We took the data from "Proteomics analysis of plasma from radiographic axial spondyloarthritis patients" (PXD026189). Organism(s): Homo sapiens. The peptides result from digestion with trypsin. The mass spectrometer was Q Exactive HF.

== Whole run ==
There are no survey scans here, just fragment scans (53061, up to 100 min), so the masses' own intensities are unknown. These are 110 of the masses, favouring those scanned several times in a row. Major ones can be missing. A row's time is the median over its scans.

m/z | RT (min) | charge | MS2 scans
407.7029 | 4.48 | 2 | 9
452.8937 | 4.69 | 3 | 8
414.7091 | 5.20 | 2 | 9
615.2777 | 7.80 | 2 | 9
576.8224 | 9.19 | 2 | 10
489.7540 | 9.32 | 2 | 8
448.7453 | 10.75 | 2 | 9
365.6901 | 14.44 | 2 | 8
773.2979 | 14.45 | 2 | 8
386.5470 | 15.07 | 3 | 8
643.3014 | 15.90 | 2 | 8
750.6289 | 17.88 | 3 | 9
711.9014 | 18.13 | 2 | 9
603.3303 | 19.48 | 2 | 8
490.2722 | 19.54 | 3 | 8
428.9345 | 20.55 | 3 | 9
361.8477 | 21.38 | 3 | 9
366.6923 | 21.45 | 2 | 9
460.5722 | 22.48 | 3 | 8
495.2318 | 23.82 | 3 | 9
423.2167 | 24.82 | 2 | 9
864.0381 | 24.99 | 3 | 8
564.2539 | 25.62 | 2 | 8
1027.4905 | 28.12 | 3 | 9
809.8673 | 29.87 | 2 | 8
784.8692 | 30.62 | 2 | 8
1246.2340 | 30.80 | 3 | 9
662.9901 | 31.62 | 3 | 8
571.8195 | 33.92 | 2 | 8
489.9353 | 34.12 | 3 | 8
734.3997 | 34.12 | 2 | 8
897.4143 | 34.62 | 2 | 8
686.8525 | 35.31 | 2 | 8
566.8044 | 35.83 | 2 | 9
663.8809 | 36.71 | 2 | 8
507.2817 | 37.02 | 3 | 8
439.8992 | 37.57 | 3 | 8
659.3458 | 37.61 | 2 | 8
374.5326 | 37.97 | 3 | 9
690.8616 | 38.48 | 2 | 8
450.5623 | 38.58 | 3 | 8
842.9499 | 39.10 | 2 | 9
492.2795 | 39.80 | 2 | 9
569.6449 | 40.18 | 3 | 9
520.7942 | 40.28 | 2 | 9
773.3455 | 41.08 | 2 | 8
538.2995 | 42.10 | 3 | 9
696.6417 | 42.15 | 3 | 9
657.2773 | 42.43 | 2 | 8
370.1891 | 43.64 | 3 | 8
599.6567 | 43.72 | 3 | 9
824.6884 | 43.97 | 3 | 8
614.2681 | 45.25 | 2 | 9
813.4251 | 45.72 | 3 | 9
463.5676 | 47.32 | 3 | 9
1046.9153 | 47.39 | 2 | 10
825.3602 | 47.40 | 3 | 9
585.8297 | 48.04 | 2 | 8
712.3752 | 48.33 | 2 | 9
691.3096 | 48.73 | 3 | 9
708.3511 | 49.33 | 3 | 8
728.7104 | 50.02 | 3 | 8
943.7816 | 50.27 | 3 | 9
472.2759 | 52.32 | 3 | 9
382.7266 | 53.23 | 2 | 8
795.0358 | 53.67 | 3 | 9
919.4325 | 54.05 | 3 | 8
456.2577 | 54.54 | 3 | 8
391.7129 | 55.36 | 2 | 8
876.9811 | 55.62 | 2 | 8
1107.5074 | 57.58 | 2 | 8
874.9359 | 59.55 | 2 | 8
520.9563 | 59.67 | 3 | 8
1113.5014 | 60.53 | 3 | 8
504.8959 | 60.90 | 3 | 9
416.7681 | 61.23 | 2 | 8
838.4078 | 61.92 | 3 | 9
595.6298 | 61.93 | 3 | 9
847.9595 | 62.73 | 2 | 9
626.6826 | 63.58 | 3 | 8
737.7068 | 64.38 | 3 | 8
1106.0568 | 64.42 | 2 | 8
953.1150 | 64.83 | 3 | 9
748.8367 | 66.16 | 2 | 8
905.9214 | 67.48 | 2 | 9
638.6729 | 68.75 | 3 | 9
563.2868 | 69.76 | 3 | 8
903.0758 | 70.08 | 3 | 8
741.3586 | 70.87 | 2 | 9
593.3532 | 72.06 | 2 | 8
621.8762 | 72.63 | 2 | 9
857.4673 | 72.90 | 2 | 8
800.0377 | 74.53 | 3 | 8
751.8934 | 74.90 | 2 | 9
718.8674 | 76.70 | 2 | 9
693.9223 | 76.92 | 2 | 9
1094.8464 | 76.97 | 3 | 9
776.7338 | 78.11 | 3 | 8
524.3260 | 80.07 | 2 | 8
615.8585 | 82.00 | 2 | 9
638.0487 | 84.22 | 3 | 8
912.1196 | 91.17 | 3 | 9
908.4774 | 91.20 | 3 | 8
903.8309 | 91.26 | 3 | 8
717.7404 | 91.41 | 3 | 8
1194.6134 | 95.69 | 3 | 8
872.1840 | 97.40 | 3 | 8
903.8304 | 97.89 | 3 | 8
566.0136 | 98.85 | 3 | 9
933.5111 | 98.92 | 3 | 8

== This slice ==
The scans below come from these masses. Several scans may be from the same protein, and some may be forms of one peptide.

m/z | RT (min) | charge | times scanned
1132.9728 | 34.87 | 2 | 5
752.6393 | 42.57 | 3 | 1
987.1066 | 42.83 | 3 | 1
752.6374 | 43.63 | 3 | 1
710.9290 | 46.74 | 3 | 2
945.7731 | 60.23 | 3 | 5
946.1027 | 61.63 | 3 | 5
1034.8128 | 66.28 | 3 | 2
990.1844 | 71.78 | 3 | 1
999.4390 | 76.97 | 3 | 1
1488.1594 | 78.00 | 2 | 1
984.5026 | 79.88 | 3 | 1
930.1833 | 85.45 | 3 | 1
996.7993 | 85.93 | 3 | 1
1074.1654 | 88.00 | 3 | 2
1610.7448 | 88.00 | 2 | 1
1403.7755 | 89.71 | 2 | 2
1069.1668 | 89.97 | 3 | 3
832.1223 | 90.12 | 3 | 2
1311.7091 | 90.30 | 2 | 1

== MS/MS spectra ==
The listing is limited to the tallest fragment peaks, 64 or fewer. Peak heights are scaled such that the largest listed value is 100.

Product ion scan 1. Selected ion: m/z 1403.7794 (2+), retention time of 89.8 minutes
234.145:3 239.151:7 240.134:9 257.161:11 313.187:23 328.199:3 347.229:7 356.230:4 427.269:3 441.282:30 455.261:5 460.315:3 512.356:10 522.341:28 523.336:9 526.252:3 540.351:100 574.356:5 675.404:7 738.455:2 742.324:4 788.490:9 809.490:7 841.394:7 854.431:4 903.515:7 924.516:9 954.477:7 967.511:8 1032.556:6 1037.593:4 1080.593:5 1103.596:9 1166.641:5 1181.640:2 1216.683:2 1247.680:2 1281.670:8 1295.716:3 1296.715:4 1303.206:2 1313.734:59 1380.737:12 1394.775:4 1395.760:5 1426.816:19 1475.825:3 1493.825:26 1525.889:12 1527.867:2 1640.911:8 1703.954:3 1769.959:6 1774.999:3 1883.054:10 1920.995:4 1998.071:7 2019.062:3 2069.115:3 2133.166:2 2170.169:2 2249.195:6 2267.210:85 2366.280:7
First choice: LAQKVPTADLEDVLPLAEDITNILSK
P(correct): 0.99
Other contenders: -
Protein: Vitamin D-binding protein (GC, P02774)
Ions assigned: y2 (234.145), int. QK (257.161), b3 (313.187), int. AQK (328.199), y3 (347.229), int. QKV (356.230), int. AQKV (427.269), b4 (441.282), y4 (460.315), a5 (512.356), b5-H2O (522.341), int. PLAED (526.252), b5 (540.351), y5 (574.356), y6 (675.404), b7 (738.455), y7 (788.490), b8 (809.490), y8 (903.515), b9 (924.516), y9 (1032.556), b10 (1037.593), y10 (1103.596), b11 (1166.641), y11 (1216.683), y23(2+) (1247.680), b12 (1281.670), y12-H2O (1295.716), y12-NH3 (1296.715), y24-NH3(2+) (1303.206), y12 (1313.734), b13 (1380.737), prec-H2O(2+) (1394.775), y13 (1426.816), b14-H2O (1475.825), b14 (1493.825), y14 (1525.889), y15 (1640.911), b16 (1703.954), y16 (1769.959), b17 (1774.999), y17 (1883.054), y18 (1998.071), b19 (2019.062), y19 (2069.115), y20 (2170.169), y21-H2O (2249.195), y21 (2267.210), y22 (2366.280)

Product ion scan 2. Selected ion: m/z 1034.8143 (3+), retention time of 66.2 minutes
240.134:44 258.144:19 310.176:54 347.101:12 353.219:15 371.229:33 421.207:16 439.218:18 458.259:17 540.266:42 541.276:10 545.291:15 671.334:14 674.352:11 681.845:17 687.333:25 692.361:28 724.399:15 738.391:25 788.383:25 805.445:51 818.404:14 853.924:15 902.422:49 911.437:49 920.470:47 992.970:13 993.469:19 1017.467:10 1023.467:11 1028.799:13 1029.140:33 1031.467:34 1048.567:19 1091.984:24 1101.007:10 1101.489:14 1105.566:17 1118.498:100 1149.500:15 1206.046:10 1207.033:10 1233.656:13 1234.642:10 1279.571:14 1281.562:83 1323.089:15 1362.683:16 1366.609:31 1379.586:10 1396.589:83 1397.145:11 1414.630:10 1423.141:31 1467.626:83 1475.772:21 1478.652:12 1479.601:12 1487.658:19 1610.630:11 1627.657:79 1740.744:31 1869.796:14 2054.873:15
First choice: KELSSFIDKGQELC(+57.02)ADYSENTFTEYK
P(correct): 0.99
Other contenders: -
Protein: Vitamin D-binding protein (GC, P02774)
Ions assigned: b2-H2O (240.134), b2 (258.144), y2 (310.176), int. C(+57.02)AD (347.101), b3-H2O (353.219), b3 (371.229), y3-H2O (421.207), y3 (439.218), b4 (458.259), y4 (540.266), b5 (545.291), b6-H2O (674.352), b12(2+) (681.845), y5 (687.333), b6 (692.361), b13(2+) (738.391), y6 (788.383), b7 (805.445), b14(2+) (818.404), b15(2+) (853.924), y7 (902.422), b16(2+) (911.437), b8 (920.470), b17(2+) (992.970), b17(2+) iso1 (993.469), prec-H2O(3+) (1028.799), prec-NH3(3+) (1029.140), y8 (1031.467), b9 (1048.567), y18(2+) (1091.984), b19(2+) (1101.007), y9 (1118.498), y19(2+) (1149.500), y20(2+) (1206.046), b11 (1233.656), y21(2+) (1279.571), y10 (1281.562), y22(2+) (1323.089), b12 (1362.683), y23(2+) (1366.609), y11 (1396.589), y24-NH3(2+) (1414.630), y24(2+) (1423.141), y12 (1467.626), b13 (1475.772), b25(2+) (1478.652), y25(2+) (1487.658), y13-NH3 (1610.630), y13 (1627.657), y14 (1740.744), y15 (1869.796), y17 (2054.873)

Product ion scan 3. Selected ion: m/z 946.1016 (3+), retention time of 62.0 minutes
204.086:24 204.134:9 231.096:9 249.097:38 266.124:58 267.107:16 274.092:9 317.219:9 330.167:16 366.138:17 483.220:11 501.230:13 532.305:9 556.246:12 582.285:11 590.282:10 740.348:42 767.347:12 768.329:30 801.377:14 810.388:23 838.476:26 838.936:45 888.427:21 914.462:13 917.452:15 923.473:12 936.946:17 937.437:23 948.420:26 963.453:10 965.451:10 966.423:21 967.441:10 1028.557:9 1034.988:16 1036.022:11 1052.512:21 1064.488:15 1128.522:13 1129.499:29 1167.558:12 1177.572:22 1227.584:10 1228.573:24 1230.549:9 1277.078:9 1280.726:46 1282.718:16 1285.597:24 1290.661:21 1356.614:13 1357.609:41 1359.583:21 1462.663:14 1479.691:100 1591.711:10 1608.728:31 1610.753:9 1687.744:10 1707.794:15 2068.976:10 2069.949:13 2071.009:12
First choice: HQPQEFPTYVEPTNDEIC(+57.02)EAFRK picked at isotope +1
P(correct): 0.70
Other contenders: HQPQ(+0.98)EFPTYVEPTNDEIC(+57.02)EAFRK (confidence 0.10); HQ(+0.98)PQEFPTYVEPTNDEIC(+57.02)EAFRK (confidence 0.05)
Protein: Vitamin D-binding protein (GC, P02774)
Ions assigned (first sequence): b2-NH3 (249.097), b2 (266.124), b8(2+) (483.220), b9-NH3(2+) (556.246), int. PTYVE (590.282), y12(2+) (740.348), b6 (767.347), y6 (810.388), y7 (923.473), b8-NH3 (948.420), b8 (965.451), y17(2+) (1034.988), y8 (1052.512), b9 (1128.522), y9 (1167.558), b10 (1227.584), y20-NH3(2+) (1228.573), y21-NH3(2+) (1277.078), y21(2+) (1285.597), b11 (1356.614), b11 iso1 (1357.609), y12-NH3 (1462.663), y12 (1479.691), y13-NH3 (1591.711), y13 (1608.728), y14 (1707.794), y17 (2068.976)

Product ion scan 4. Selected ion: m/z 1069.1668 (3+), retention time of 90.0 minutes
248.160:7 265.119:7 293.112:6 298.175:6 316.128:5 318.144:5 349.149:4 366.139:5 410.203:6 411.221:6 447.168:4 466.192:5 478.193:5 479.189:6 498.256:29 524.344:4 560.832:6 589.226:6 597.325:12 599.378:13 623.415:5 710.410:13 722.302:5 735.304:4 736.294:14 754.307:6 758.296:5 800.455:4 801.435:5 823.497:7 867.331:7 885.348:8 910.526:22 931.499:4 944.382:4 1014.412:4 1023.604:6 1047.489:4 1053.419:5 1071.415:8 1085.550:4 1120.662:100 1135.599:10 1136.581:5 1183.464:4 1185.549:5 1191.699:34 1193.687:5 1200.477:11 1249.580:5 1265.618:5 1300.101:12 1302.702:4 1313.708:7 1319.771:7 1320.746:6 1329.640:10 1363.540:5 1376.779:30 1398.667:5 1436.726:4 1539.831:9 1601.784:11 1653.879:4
First choice: EYANQ(+0.98)FMWEYSTNYGQAPLSLLVSYTK picked at isotope +1
P(correct): 0.85
Other contenders: -
Protein: Vitamin D-binding protein (GC, P02774)
Ions assigned: y2 (248.160), a2 (265.119), b2 (293.112), int. PLS (298.175), int. WE (316.128), int. YAN (349.149), y3 (411.221), int. MWE (447.168), int. YSTN (466.192), b4 (478.193), int. WEY (479.189), y4 (498.256), int. PLSLL (524.344), y10(2+) (560.832), b5-H2O (589.226), y5 (597.325), int. PLSLLV (623.415), y6 (710.410), b6-H2O (736.294), b6 (754.307), y7 (823.497), b7-H2O (867.331), b7 (885.348), y8 (910.526), y9 (1023.604), b8-H2O (1053.419), b8 (1071.415), y10 (1120.662), y11 (1191.699), b9 (1200.477), y12 (1319.771), b10 (1363.540), y13 (1376.779), y14 (1539.831), y15 (1653.879)

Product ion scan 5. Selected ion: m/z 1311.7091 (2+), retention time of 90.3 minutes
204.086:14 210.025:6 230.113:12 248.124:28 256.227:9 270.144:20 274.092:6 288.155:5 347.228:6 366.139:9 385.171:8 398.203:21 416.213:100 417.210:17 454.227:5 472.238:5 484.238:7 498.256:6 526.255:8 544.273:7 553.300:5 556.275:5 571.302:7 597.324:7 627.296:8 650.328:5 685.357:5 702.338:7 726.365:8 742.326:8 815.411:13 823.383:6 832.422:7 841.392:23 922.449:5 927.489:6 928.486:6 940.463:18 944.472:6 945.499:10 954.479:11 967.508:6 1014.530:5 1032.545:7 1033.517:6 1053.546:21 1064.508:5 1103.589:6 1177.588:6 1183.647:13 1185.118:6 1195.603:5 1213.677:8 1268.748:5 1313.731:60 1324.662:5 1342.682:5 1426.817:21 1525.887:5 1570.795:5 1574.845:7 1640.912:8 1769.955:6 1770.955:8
Against scan 1, this peptide measures about 184.14 Da lighter. Shared peaks include that scan's y3, y10, y12, y13, y14, y15 and y16.
First choice: QKVPTADLEDVLPLAEDITNILSK
P(correct): 0.90
Other contenders: -
Protein: Vitamin D-binding protein (GC, P02774)
Ions assigned: y3 (347.228), y10 (1103.589), y22(2+) (1183.647), y12 (1313.731), y13 (1426.817), y14 (1525.887), y15 (1640.912), y16 (1769.955), y16 iso1 (1770.955)

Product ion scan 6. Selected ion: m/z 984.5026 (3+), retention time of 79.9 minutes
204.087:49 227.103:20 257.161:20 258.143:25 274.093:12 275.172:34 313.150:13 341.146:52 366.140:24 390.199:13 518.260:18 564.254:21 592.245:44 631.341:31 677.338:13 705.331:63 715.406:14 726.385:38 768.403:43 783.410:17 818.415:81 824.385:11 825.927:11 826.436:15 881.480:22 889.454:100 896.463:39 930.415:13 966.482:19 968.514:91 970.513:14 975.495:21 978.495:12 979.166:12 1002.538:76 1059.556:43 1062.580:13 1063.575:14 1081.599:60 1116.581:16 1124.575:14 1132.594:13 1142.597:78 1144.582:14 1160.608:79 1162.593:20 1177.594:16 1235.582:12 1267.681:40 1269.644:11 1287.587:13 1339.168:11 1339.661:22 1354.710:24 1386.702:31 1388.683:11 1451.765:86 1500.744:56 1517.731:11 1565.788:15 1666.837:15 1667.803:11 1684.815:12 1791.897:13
First choice: (-17.03)-QAAGSGHLLALGTPENPSWLSLHLQDQK
P(correct): 0.99
Other contenders: -
Protein: Sex hormone-binding globulin (SHBG, P04278)
Ions assigned: int. PE (227.103), y2-H2O (257.161), y2-NH3 (258.143), y2 (275.172), int. PEN (341.146), y3 (390.199), y4 (518.260), a7 (564.254), b7 (592.245), y5 (631.341), a8 (677.338), b8 (705.331), y12(2+) (726.385), y6 (768.403), y13(2+) (783.410), b9 (818.415), y7 (881.480), b10 (889.454), y15(2+) (896.463), y17-H2O(2+) (966.482), y8 (968.514), y17(2+) (975.495), prec-H2O(3+) (978.495), b11 (1002.538), b12 (1059.556), y9 (1081.599), b13-H2O (1142.597), b13 (1160.608), y10 (1267.681), b26(2+) (1339.168), b26(2+) iso1 (1339.661), y11 (1354.710), b15 (1386.702), y12 (1451.765), b16 (1500.744), b18-NH3 (1667.803), b18 (1684.815), y15 (1791.897)

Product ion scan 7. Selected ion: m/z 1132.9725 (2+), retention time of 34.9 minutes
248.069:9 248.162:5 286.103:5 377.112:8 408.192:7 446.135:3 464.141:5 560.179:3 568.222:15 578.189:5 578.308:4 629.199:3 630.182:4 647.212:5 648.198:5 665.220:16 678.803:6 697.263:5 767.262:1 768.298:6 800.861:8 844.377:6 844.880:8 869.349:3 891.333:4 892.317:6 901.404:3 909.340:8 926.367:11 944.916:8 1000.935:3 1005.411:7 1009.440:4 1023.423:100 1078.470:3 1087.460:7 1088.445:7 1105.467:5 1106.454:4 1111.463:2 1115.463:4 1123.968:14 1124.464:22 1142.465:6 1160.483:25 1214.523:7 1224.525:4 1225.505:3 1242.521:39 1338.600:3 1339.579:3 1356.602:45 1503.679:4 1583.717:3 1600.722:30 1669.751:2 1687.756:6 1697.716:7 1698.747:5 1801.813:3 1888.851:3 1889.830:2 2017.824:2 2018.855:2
First choice: SC(+57.02)ESNSPFPVHPGTAEC(+57.02)C(+57.02)TK
P(correct): 0.99
Other contenders: -
Protein: Vitamin D-binding protein (GC, P02774)
Ions assigned: b2 (248.069), y2 (248.162), b3 (377.112), y3 (408.192), b4-H2O (446.135), b4 (464.141), b5-H2O (560.179), y4 (568.222), b5 (578.189), int. PFPVH (578.308), b6-H2O (647.212), b6-NH3 (648.198), b6 (665.220), y12(2+) (678.803), y5 (697.263), y6 (768.298), y14(2+) (800.861), y15(2+) (844.377), y15(2+) iso1 (844.880), y7 (869.349), b8-H2O (891.333), b8-NH3 (892.317), y16(2+) (901.404), b8 (909.340), y8 (926.367), y17(2+) (944.916), y18-NH3(2+) (1000.935), y9-H2O (1005.411), y18(2+) (1009.440), y9 (1023.423), b10-H2O (1087.460), b10-NH3 (1088.445), b10 (1105.467), prec-H2O(2+) (1123.968), prec-NH3(2+) (1124.464), y10-H2O (1142.465), y10 (1160.483), a11 (1214.523), b11-H2O (1224.525), b11-NH3 (1225.505), b11 (1242.521), y12-H2O (1338.600), b12 (1339.579), y12 (1356.602), y13 (1503.679), y14-NH3 (1583.717), y14 (1600.722), y15-H2O (1669.751), y15 (1687.756), b16 (1697.716), y16 (1801.813), y17 (1888.851)

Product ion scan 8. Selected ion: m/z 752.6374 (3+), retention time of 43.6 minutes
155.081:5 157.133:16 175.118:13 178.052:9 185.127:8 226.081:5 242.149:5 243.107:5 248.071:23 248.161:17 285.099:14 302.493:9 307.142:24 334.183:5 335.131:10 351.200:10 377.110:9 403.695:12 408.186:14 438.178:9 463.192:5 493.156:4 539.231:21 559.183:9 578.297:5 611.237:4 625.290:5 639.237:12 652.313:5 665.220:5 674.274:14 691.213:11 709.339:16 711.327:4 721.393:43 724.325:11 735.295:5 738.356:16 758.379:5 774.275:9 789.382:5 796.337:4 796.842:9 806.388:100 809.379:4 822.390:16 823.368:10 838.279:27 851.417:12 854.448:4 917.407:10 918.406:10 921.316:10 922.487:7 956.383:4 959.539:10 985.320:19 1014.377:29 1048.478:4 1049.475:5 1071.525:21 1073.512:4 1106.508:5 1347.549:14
First choice: SC(+57.02)ESNSPFPVHPGTAEC(+47.98)C(+57.02)TK
P(correct): 0.40
Other contenders: -
Protein: Vitamin D-binding protein (GC, P02774), if the peptide is right
Ions assigned: b2 (248.071), y2 (248.161), b3 (377.110), y3 (408.186), y4 (559.183), b6 (665.220), y12(2+) (674.274), y14(2+) (796.337), y9 (1014.377), y12 (1347.549)

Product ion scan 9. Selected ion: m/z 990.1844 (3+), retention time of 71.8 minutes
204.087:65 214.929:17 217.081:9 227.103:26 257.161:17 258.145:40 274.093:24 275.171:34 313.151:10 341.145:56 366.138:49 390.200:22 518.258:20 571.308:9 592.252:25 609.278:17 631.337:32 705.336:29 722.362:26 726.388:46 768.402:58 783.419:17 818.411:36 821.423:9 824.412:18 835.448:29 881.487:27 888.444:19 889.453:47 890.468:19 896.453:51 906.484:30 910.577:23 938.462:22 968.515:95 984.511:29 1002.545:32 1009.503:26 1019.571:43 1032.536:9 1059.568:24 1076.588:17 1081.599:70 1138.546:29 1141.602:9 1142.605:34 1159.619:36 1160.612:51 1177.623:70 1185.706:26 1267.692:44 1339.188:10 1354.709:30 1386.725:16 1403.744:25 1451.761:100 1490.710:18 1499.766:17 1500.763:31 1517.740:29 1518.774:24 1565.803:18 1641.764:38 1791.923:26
Relative to scan 6, this peptide measures about 17.05 Da heavier. Shared peaks include that scan's y9, y10, y11, y12, y12(2+), y13(2+), y15 and y15(2+). Moved by the same mass: that scan's b7 to 609.278, b8 to 722.362, b9 to 835.448, b10 to 906.484, b11 to 1019.571.
First choice: QAAGSGHLLALGTPENPSWLSLHLQDQK
P(correct): 0.99
Other contenders: -
Protein: Sex hormone-binding globulin (SHBG, P04278)
Ions assigned: int. PE (227.103), y2-H2O (257.161), y2-NH3 (258.145), y2 (275.171), int. PEN (341.145), y3 (390.200), y4 (518.258), b7-NH3 (592.252), b7 (609.278), y5 (631.337), b8-NH3 (705.336), b8 (722.362), y12(2+) (726.388), y6 (768.402), y13(2+) (783.419), b9-NH3 (818.411), b9 (835.448), y7 (881.487), b10-NH3 (889.453), y15(2+) (896.453), b10 (906.484), y16-NH3(2+) (938.462), y8 (968.515), prec-NH3(3+) (984.511), b11-NH3 (1002.545), b11 (1019.571), b12-NH3 (1059.568), b12 (1076.588), y9 (1081.599), b13-H2O (1159.619), b13-NH3 (1160.612), b13 (1177.623), y10 (1267.692), b26-NH3(2+) (1339.188), y11 (1354.709), b15-NH3 (1386.725), b15 (1403.744), y12 (1451.761), b16-H2O (1499.766), b16-NH3 (1500.763), y13 (1565.803), y15 (1791.923)

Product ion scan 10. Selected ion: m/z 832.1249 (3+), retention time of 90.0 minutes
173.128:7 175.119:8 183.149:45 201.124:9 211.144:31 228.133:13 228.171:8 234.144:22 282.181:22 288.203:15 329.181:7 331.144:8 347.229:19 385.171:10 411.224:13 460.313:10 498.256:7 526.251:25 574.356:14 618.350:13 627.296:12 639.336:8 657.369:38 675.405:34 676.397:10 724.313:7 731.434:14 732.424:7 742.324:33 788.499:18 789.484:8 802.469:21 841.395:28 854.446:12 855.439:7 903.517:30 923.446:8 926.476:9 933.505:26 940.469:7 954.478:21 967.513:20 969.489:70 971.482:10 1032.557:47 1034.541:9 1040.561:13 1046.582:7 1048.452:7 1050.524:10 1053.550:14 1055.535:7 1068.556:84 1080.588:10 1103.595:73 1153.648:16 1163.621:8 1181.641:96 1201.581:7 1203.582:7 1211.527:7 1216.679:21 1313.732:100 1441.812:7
Relative to scan 5, this peptide measures about 128.05 Da lighter. Shared peaks include that scan's y3, y10 and y12.
First choice: KVPTADLEDVLPLAEDITNILSK
P(correct): 0.99
Other contenders: -
Protein: Vitamin D-binding protein (GC, P02774)
Ions assigned: int. LS-CO (173.128), int. LS (201.124), b2-NH3 (211.144), int. NI (228.133), b2 (228.171), y2 (234.144), int. PLA (282.181), int. ITN (329.181), y3 (347.229), int. PTAD (385.171), int. PLAE (411.224), y4 (460.313), int. PTADL (498.256), int. PLAED (526.251), y5 (574.356), int. PTADLE (627.296), int. PLAEDI (639.336), y12(2+) (657.369), y6 (675.405), y8 (903.517), y17-NH3(2+) (933.505), b9 (969.489), y9 (1032.557), a10 (1040.561), b10 (1068.556), y10 (1103.595), a11 (1153.648), b11-H2O (1163.621), b11 (1181.641), y11 (1216.679), y12 (1313.732)

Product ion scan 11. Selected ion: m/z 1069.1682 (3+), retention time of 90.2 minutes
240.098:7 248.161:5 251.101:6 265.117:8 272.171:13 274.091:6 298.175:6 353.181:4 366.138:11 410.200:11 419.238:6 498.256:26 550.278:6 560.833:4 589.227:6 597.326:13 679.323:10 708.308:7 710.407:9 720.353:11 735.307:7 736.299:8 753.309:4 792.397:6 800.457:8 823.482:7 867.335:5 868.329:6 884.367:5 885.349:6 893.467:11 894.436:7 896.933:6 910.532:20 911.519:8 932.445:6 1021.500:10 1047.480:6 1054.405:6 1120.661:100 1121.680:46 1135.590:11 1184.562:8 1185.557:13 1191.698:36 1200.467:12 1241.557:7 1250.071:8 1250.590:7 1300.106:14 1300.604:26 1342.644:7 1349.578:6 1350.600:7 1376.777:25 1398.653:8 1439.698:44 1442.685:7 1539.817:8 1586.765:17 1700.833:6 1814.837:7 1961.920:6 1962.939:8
First choice: EYANQ(+0.98)FMWEYSTNYGQAPLSLLVSYTK picked at isotope +1
P(correct): 0.75
Other contenders: EYANQFMWEYSTN(+0.98)YGQAPLSLLVSYTK picked at isotope +1 (confidence 0.05)
Protein: Vitamin D-binding protein (GC, P02774), if the peptide is right
Ions assigned (first sequence): y2 (248.161), int. YS (251.101), a2 (265.117), int. PLS (298.175), y4 (498.256), y10(2+) (560.833), b5-H2O (589.227), y5 (597.326), y6 (710.407), b6-H2O (736.299), y7 (823.482), b7-H2O (867.335), b7-NH3 (868.329), b7 (885.349), y8 (910.532), b8-NH3 (1054.405), y10 (1120.661), y11 (1191.698), b9 (1200.467), y13 (1376.777)

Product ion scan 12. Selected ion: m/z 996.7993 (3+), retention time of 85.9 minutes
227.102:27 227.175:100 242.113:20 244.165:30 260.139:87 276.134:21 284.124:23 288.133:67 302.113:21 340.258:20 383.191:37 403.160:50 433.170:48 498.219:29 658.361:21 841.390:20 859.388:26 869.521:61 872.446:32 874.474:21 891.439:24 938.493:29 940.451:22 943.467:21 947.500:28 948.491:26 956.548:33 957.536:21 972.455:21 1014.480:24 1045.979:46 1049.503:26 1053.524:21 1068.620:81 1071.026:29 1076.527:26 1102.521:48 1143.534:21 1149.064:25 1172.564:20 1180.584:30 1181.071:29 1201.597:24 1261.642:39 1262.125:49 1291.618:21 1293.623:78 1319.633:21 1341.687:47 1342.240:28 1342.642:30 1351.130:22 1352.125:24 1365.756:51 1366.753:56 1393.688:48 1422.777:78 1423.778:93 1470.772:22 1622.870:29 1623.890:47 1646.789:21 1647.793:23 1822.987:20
First choice: TWDPEGVIFYGDTNPKDDWFM(+15.99)LGLR
P(correct): 0.90
Other contenders: -
Protein: Sex hormone-binding globulin (SHBG, P04278)
Ions assigned: a2 (260.139), int. PEG (284.124), b2 (288.133), int. PEGV (383.191), b3 (403.160), y7 (938.493), y16-CH4SO(2+) (940.451), y16(2+) (972.455), y17(2+) (1045.979), y8 (1053.524), y18(2+) (1102.521), y19-NH3(2+) (1143.534), y20(2+) (1180.584), y22(2+) (1293.623), y23-NH3(2+) (1342.642), y23(2+) (1351.130), y11 (1393.688)

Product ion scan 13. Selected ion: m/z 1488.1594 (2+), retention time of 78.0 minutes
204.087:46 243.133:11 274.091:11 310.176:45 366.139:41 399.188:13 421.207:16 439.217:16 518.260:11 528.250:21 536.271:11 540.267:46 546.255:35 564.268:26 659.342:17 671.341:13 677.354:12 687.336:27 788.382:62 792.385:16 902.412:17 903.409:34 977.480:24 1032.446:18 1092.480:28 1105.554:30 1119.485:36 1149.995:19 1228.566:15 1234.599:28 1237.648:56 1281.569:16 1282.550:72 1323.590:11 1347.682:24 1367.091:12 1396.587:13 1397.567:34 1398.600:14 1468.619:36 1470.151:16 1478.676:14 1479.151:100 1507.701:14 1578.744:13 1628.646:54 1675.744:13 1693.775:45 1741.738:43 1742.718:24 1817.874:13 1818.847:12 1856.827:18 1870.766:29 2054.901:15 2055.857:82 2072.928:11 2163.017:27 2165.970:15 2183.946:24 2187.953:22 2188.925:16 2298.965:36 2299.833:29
Against scan 2, the neutral mass is about 127.12 Da lighter. Shared peaks include that scan's y2, y3, y4, y5 and y6.
First choice: ELSSFIDKGQELC(+57.02)ADYSEN(+0.98)TFTEYK
P(correct): 0.99
Other contenders: -
Protein: Vitamin D-binding protein (GC, P02774)
Ions assigned: b2 (243.133), y2 (310.176), b4-H2O (399.188), y3-H2O (421.207), y3 (439.217), a5 (536.271), y4 (540.267), b5-H2O (546.255), b5 (564.268), b6-H2O (659.342), b6 (677.354), y5 (687.336), y6 (788.382), b7 (792.385), y7 (903.409), b9 (977.480), y8 (1032.446), y18(2+) (1092.480), b10 (1105.554), y9 (1119.485), y19(2+) (1149.995), b11 (1234.599), y10 (1282.550), y22(2+) (1323.590), b12 (1347.682), y23(2+) (1367.091), y11 (1397.567), y12 (1468.619), prec-H2O(2+) (1479.151), b13 (1507.701), b14 (1578.744), y13 (1628.646), b15-H2O (1675.744), b15 (1693.775), y14 (1741.738), b16 (1856.827), y15 (1870.766), b18-H2O (2054.901), y17 (2055.857), b18 (2072.928), y18-H2O (2165.970), y18 (2183.946), b19 (2187.953), y19 (2298.965)

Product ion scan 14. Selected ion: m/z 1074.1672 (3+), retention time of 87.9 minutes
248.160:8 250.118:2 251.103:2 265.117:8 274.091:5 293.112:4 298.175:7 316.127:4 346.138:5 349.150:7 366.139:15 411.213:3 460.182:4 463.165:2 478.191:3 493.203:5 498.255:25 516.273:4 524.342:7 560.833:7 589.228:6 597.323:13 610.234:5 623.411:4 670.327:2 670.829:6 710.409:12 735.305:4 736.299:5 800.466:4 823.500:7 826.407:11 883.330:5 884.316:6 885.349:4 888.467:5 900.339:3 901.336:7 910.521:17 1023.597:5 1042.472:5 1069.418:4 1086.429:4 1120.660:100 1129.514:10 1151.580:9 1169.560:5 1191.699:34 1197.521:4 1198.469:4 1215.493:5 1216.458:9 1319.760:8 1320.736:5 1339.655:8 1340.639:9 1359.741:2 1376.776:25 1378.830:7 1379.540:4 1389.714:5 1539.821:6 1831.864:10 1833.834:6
First choice: EYANQ(+0.98)FM(+15.99)WEYSTNYGQAPLSLLVSYTK
P(correct): 0.95
Other contenders: -
Protein: Vitamin D-binding protein (GC, P02774)
Ions assigned: y2 (248.160), int. YS (251.103), a2 (265.117), b2 (293.112), int. PLS (298.175), int. WE (316.127), b3-H2O (346.138), int. YAN (349.150), b4-H2O (460.182), int. M(+15.99)WE (463.165), b4 (478.191), y4 (498.255), int. PLSLL (524.342), y10(2+) (560.833), b5-H2O (589.228), y5 (597.323), int. Q(+0.98)FM(+15.99)W (610.234), int. PLSLLV (623.411), y6 (710.409), b6-H2O (736.299), y7 (823.500), b7-H2O (883.330), b7-NH3 (884.316), b7 (901.336), y8 (910.521), y9 (1023.597), b8-H2O (1069.418), y10 (1120.660), y20-H2O(2+) (1151.580), y11 (1191.699), b9 (1216.458), y12 (1319.760), y13-NH3 (1359.741), y13 (1376.776), b10 (1379.540), y14 (1539.821)

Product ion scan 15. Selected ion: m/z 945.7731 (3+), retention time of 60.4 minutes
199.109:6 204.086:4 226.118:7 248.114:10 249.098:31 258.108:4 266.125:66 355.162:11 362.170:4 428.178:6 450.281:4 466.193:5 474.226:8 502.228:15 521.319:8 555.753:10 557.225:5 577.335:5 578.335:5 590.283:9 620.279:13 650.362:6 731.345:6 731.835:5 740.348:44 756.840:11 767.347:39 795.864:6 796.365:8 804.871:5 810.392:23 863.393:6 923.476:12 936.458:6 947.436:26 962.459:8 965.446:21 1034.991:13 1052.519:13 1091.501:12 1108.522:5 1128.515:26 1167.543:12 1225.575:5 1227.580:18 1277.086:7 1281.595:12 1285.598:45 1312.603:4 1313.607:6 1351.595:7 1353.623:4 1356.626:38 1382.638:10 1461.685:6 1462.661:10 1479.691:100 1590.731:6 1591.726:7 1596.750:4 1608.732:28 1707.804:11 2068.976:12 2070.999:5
First choice: HQPQEFPTYVEPTNDEIC(+57.02)EAFRK
P(correct): 0.99
Other contenders: -
Protein: Vitamin D-binding protein (GC, P02774)
Ions assigned: int. PT (199.109), int. QP (226.118), b2-H2O (248.114), b2-NH3 (249.098), int. QE (258.108), b2 (266.125), int. PQE (355.162), int. PTY (362.170), int. PTND (428.178), y3 (450.281), b8-H2O(2+) (474.226), int. PQEF (502.228), y4 (521.319), b9-H2O(2+) (555.753), int. PTYVE (590.283), b5 (620.279), y5 (650.362), y12-H2O(2+) (731.345), y12-NH3(2+) (731.835), y12(2+) (740.348), b6 (767.347), y13-H2O(2+) (795.864), y13-H2O(2+) iso1 (796.365), y13(2+) (804.871), y6 (810.392), y7 (923.476), b8-H2O (947.436), b8 (965.446), y17(2+) (1034.991), y8 (1052.519), y18(2+) (1108.522), b9 (1128.515), y9 (1167.543), b10 (1227.580), y21-NH3(2+) (1277.086), y10 (1281.595), y21(2+) (1285.598), b11 (1356.626), y11 (1382.638), y12-H2O (1461.685), y12-NH3 (1462.661), y12 (1479.691), y13-H2O (1590.731), y13-H2O iso1 (1591.726), y13 (1608.732), y14 (1707.804), y17 (2068.976)

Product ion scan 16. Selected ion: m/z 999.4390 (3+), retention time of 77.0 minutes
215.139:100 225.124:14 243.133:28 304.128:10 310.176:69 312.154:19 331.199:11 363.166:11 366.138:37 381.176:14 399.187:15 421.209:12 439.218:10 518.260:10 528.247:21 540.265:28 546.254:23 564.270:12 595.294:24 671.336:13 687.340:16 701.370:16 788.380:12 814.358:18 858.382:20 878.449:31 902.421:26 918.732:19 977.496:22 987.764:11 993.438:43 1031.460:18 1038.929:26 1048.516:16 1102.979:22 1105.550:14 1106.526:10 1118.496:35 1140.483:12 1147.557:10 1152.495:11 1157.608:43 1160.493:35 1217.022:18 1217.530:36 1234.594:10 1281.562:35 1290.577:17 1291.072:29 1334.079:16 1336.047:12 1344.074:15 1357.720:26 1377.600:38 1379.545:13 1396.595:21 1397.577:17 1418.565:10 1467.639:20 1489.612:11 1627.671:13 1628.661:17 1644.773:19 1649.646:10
Compared with scan 13, this peptide measures about 20.99 Da heavier. Shared peaks include scan 13's b9, b10, b11, y2, y3, y4, y5 and y6. Moved by the same mass, divided by the ion's charge: that scan's y11 to 1418.565, y12 to 1489.612, y13 to 1649.646, y18(2+) to 1102.979, y19(2+) to 1160.493.
First choice: ELSSFIDKGQELC(+57.02)ADYSENTFTEYK, carrying a sodium ion in place of a proton (+21.982 Da) at an undetermined site
P(correct): 0.90
Other contenders: -
Protein: Vitamin D-binding protein (GC, P02774)
Ions assigned: a2 (215.139), b2-H2O (225.124), b2 (243.133), y2 (310.176), b3-H2O (312.154), int. NTF (363.166), b4-H2O (399.187), y3-H2O (421.209), y3 (439.218), y4 (540.265), b5-H2O (546.254), b5 (564.270), y5 (687.340), y6 (788.380), b15(2+) (858.382), y7 (902.421), y23(3+) (918.732), b9 (977.496), prec-H2O(3+) (993.438), y8 (1031.460), y17(2+) (1038.929), y18(2+) (1102.979), b10 (1105.550), y9 (1118.496), y19(2+) (1160.493), y20(2+) (1217.022), y20(2+) iso1 (1217.530), b11 (1234.594), y10 (1281.562), y21(2+) (1290.577), y21(2+) iso1 (1291.072), y22(2+) (1334.079), b23(2+) (1344.074), y23(2+) (1377.600), y11 (1418.565), y12 (1489.612), y13 (1649.646)

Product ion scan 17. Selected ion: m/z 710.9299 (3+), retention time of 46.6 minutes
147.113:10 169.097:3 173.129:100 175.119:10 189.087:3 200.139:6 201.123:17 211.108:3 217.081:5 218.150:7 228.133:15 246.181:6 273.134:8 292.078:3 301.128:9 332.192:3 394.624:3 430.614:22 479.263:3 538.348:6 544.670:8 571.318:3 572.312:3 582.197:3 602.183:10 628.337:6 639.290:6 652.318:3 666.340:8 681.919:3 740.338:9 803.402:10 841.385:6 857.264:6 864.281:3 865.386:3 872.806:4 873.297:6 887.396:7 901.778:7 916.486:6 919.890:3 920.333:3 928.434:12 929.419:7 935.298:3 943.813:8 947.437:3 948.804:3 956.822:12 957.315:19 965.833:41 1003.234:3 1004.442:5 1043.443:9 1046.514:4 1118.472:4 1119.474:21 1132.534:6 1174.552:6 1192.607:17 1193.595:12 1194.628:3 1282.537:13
First choice: SLGEC(+57.02)C(+57.02)DVEDSTTC(+57.02)FNAK with a calcium ion in place of two protons (+37.947 Da); the site is not settled
P(correct): 0.90
Other contenders: -
Protein: Vitamin D-binding protein (GC, P02774)
Ions assigned: y1 (147.113), a2 (173.129), int. ST (189.087), y2-H2O (200.139), b2 (201.123), y2 (218.150), y3 (332.192), y4 (479.263), y5 (639.290), y17(3+) (681.919), y6 (740.338), y7 (841.385), y14-NH3(2+) (864.281), y14(2+) (872.806), y16-H2O(2+) (956.822), y16-NH3(2+) (957.315), y16(2+) (965.833), y9 (1043.443)

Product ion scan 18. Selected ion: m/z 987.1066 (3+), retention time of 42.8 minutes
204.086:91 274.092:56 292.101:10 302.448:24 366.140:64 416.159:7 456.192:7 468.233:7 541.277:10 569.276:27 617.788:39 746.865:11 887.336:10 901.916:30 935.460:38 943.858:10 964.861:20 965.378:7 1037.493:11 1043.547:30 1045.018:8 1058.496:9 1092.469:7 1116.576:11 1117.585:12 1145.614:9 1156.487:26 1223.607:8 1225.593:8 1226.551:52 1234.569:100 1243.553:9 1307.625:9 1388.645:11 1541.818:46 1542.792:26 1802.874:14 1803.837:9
First choice: unassigned

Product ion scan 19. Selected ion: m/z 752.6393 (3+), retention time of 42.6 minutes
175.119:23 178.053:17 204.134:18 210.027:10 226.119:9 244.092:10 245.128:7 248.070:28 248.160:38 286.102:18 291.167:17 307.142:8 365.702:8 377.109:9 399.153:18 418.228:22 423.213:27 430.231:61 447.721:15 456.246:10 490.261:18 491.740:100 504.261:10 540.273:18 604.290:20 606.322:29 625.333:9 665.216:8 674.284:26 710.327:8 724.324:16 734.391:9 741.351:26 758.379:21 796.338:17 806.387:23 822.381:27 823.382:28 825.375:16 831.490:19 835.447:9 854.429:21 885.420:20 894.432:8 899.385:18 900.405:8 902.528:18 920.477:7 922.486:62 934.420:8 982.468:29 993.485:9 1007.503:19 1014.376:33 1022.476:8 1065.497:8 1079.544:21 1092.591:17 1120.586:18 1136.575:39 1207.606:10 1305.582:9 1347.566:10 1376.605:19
First choice: SC(+57.02)ESNSPFPVHPGTAEC(+57.02)C(+47.98)TK
P(correct): 0.25
Other contenders: -
Protein: Vitamin D-binding protein (GC, P02774), if the peptide is right
Ions assigned: b2 (248.070), y2 (248.160), b3 (377.109), y3 (399.153), b6 (665.216), y12(2+) (674.284), y14(2+) (796.338), y9 (1014.376), y12 (1347.566)

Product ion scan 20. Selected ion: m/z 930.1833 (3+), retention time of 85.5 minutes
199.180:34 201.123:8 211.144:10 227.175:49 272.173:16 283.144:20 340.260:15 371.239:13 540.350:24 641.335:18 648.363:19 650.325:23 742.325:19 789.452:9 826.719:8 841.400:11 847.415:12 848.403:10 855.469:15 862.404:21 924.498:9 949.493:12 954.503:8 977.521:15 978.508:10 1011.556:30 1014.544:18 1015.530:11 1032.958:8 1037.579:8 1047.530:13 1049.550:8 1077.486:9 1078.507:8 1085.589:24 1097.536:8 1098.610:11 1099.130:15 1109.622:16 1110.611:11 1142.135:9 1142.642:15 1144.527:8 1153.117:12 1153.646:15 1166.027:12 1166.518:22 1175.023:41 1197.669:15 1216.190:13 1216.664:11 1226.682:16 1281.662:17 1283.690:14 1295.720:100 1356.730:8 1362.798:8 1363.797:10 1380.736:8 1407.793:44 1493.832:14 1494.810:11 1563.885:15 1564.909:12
First choice: LAQKVPTADLEDVLPLAED(-18.01)ITNILSK
P(correct): 0.15
Other contenders: LAQKVPTADLEDVLPLAEDITNILS(-18.01)K (confidence 0.10); LAQKVPTADLEDVLPLAE(-18.01)DITNILSK (confidence 0.10); LAQKVPTADLEDVLPLAEDIT(-18.01)NILSK (confidence 0.05)
Same sequence; the site is what is uncertain.
Protein: Vitamin D-binding protein (GC, P02774), if the peptide is right
Ions assigned (first sequence): b5 (540.350), b12(2+) (641.335), y12(2+) (648.363), b9 (924.498), y9 (1014.544), b10 (1037.579), y10 (1085.589), b12 (1281.662), y12 (1295.720), b13 (1380.736), b14 (1493.832)

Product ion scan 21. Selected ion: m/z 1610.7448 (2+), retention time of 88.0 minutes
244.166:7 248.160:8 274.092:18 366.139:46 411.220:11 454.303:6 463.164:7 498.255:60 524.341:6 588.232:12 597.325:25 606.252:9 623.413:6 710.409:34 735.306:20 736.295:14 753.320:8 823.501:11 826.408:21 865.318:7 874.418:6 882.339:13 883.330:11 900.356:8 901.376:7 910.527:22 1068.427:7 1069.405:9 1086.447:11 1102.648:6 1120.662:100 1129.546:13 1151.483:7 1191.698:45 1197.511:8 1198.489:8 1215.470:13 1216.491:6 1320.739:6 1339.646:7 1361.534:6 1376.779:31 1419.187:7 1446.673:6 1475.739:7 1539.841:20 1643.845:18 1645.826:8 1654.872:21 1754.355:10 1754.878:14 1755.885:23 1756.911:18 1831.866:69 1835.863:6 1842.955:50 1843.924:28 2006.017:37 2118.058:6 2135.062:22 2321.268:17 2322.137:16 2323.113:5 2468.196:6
Same neutral mass as scan 14, at another charge and at about the same time. A modification may sit on another residue here, which would move the fragments between the two sites. The peaks in common include scan 14's y5, y6, y7, y8, y10, y11, y13 and y14.
First choice: EYANQFM(+15.99)WEYSTN(+0.98)YGQAPLSLLVSYTK
P(correct): 0.99
Other contenders: -
Protein: Vitamin D-binding protein (GC, P02774)
Ions assigned: y2 (248.160), y3 (411.220), int. M(+15.99)WE (463.164), y4 (498.255), int. PLSLL (524.341), y5 (597.325), b5 (606.252), int. PLSLLV (623.413), y6 (710.409), b6-H2O (735.306), b6-NH3 (736.295), b6 (753.320), y7 (823.501), b7-H2O (882.339), b7-NH3 (883.330), b7 (900.356), y8 (910.527), b8-H2O (1068.427), b8-NH3 (1069.405), b8 (1086.447), y10-H2O (1102.648), y10 (1120.662), b9-CH4SO (1151.483), y11 (1191.698), b9 (1215.470), y13 (1376.779), y14 (1539.841), y15 (1654.872), y17 (1842.955), y18 (2006.017), y19 (2135.062), y21 (2468.196)

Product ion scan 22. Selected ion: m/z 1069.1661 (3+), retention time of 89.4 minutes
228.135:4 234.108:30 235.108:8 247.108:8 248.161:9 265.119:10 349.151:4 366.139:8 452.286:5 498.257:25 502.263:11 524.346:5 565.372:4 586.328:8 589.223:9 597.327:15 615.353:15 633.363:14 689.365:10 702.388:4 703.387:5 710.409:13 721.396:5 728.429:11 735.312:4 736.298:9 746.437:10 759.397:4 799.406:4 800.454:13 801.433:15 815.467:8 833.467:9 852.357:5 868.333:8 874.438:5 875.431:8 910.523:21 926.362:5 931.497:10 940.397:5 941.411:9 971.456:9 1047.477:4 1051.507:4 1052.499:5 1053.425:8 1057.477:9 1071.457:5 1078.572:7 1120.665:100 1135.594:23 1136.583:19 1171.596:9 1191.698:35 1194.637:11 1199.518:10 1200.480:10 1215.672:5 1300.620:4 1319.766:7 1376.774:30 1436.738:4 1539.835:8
First choice: EYAN(+0.98)QFMWEYSTNYGQAPLSLLVSYTK picked at isotope +1
P(correct): 0.65
Other contenders: EYANQ(+0.98)FMWEYSTN(+0.98)YGQAPLSLLVSYTK (confidence 0.10); EYAN(+0.98)QFMWEYSTN(+0.98)YGQAPLSLLVSYTK (confidence 0.05); EYANQFMWEYSTN(+0.98)YGQAPLSLLVSYTK picked at isotope +1 (confidence 0.05)
Protein: Vitamin D-binding protein (GC, P02774)
Ions assigned (first sequence): int. YA (235.108), y2 (248.161), a2 (265.119), int. YGQ (349.151), y4 (498.257), int. PLSLL (524.346), b5-H2O (589.223), y5 (597.327), y6 (710.409), b6-H2O (736.298), b7-NH3 (868.333), y8 (910.523), b8-H2O (1053.425), y10 (1120.665), y11 (1191.698), b9 (1200.480), y12 (1319.766), y13 (1376.774), y14 (1539.835)

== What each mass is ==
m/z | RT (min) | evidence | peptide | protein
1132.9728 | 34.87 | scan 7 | SC(+57.02)ESNSPFPVHPGTAEC(+57.02)C(+57.02)TK | GC
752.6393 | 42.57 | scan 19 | SC(+57.02)ESNSPFPVHPGTAEC(+57.02)C(+47.98)TK (only a guess) | GC, if the peptide is right
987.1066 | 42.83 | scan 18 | no label | -
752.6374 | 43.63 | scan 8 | SC(+57.02)ESNSPFPVHPGTAEC(+47.98)C(+57.02)TK (only a guess) | GC, if the peptide is right
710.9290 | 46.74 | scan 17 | SLGEC(+57.02)C(+57.02)DVEDSTTC(+57.02)FNAK plus a calcium ion in place of two protons (+37.947 Da), site not determined | GC
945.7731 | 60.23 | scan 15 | HQPQEFPTYVEPTNDEIC(+57.02)EAFRK | GC
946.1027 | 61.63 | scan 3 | HQPQEFPTYVEPTNDEIC(+57.02)EAFRK picked at isotope +1 (modification uncertain) | GC
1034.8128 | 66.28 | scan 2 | KELSSFIDKGQELC(+57.02)ADYSENTFTEYK | GC
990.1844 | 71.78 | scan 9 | QAAGSGHLLALGTPENPSWLSLHLQDQK | SHBG
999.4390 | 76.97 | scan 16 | ELSSFIDKGQELC(+57.02)ADYSENTFTEYK and a sodium ion in place of a proton (+21.982 Da), position not fixed by the fragments | GC
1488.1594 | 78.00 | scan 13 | ELSSFIDKGQELC(+57.02)ADYSEN(+0.98)TFTEYK | GC
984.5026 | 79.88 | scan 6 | (-17.03)-QAAGSGHLLALGTPENPSWLSLHLQDQK | SHBG
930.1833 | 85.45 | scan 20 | LAQKVPTADLEDVLPLAED(-18.01)ITNILSK (only a guess) | GC, if the peptide is right
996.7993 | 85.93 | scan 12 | TWDPEGVIFYGDTNPKDDWFM(+15.99)LGLR | SHBG
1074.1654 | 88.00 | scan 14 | EYANQ(+0.98)FM(+15.99)WEYSTNYGQAPLSLLVSYTK | GC
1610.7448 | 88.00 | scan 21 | EYANQFM(+15.99)WEYSTN(+0.98)YGQAPLSLLVSYTK | GC
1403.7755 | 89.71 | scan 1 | LAQKVPTADLEDVLPLAEDITNILSK | GC
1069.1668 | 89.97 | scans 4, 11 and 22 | EYANQ(+0.98)FMWEYSTNYGQAPLSLLVSYTK picked at isotope +1 | GC
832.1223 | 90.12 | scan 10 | KVPTADLEDVLPLAEDITNILSK | GC
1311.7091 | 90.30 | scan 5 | QKVPTADLEDVLPLAEDITNILSK | GC

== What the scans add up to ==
- Scans 1, 2, 3, 4, 5, 7, 10, 13, 14, 15, 16, 17, 21 and 22: 9 peptides of Vitamin D-binding protein (GC, P02774). These scans cover residues 95-114, 128-150, 154-180, 239-264, 371-388 and 394-419 of its 474 residues. Scans 8, 11, 19 and 20 may belong here too.
- Scans 6, 9 and 12: 2 peptides of Sex hormone-binding globulin (SHBG, P04278). These scans cover residues 77-101 and 258-285 of its 402 residues.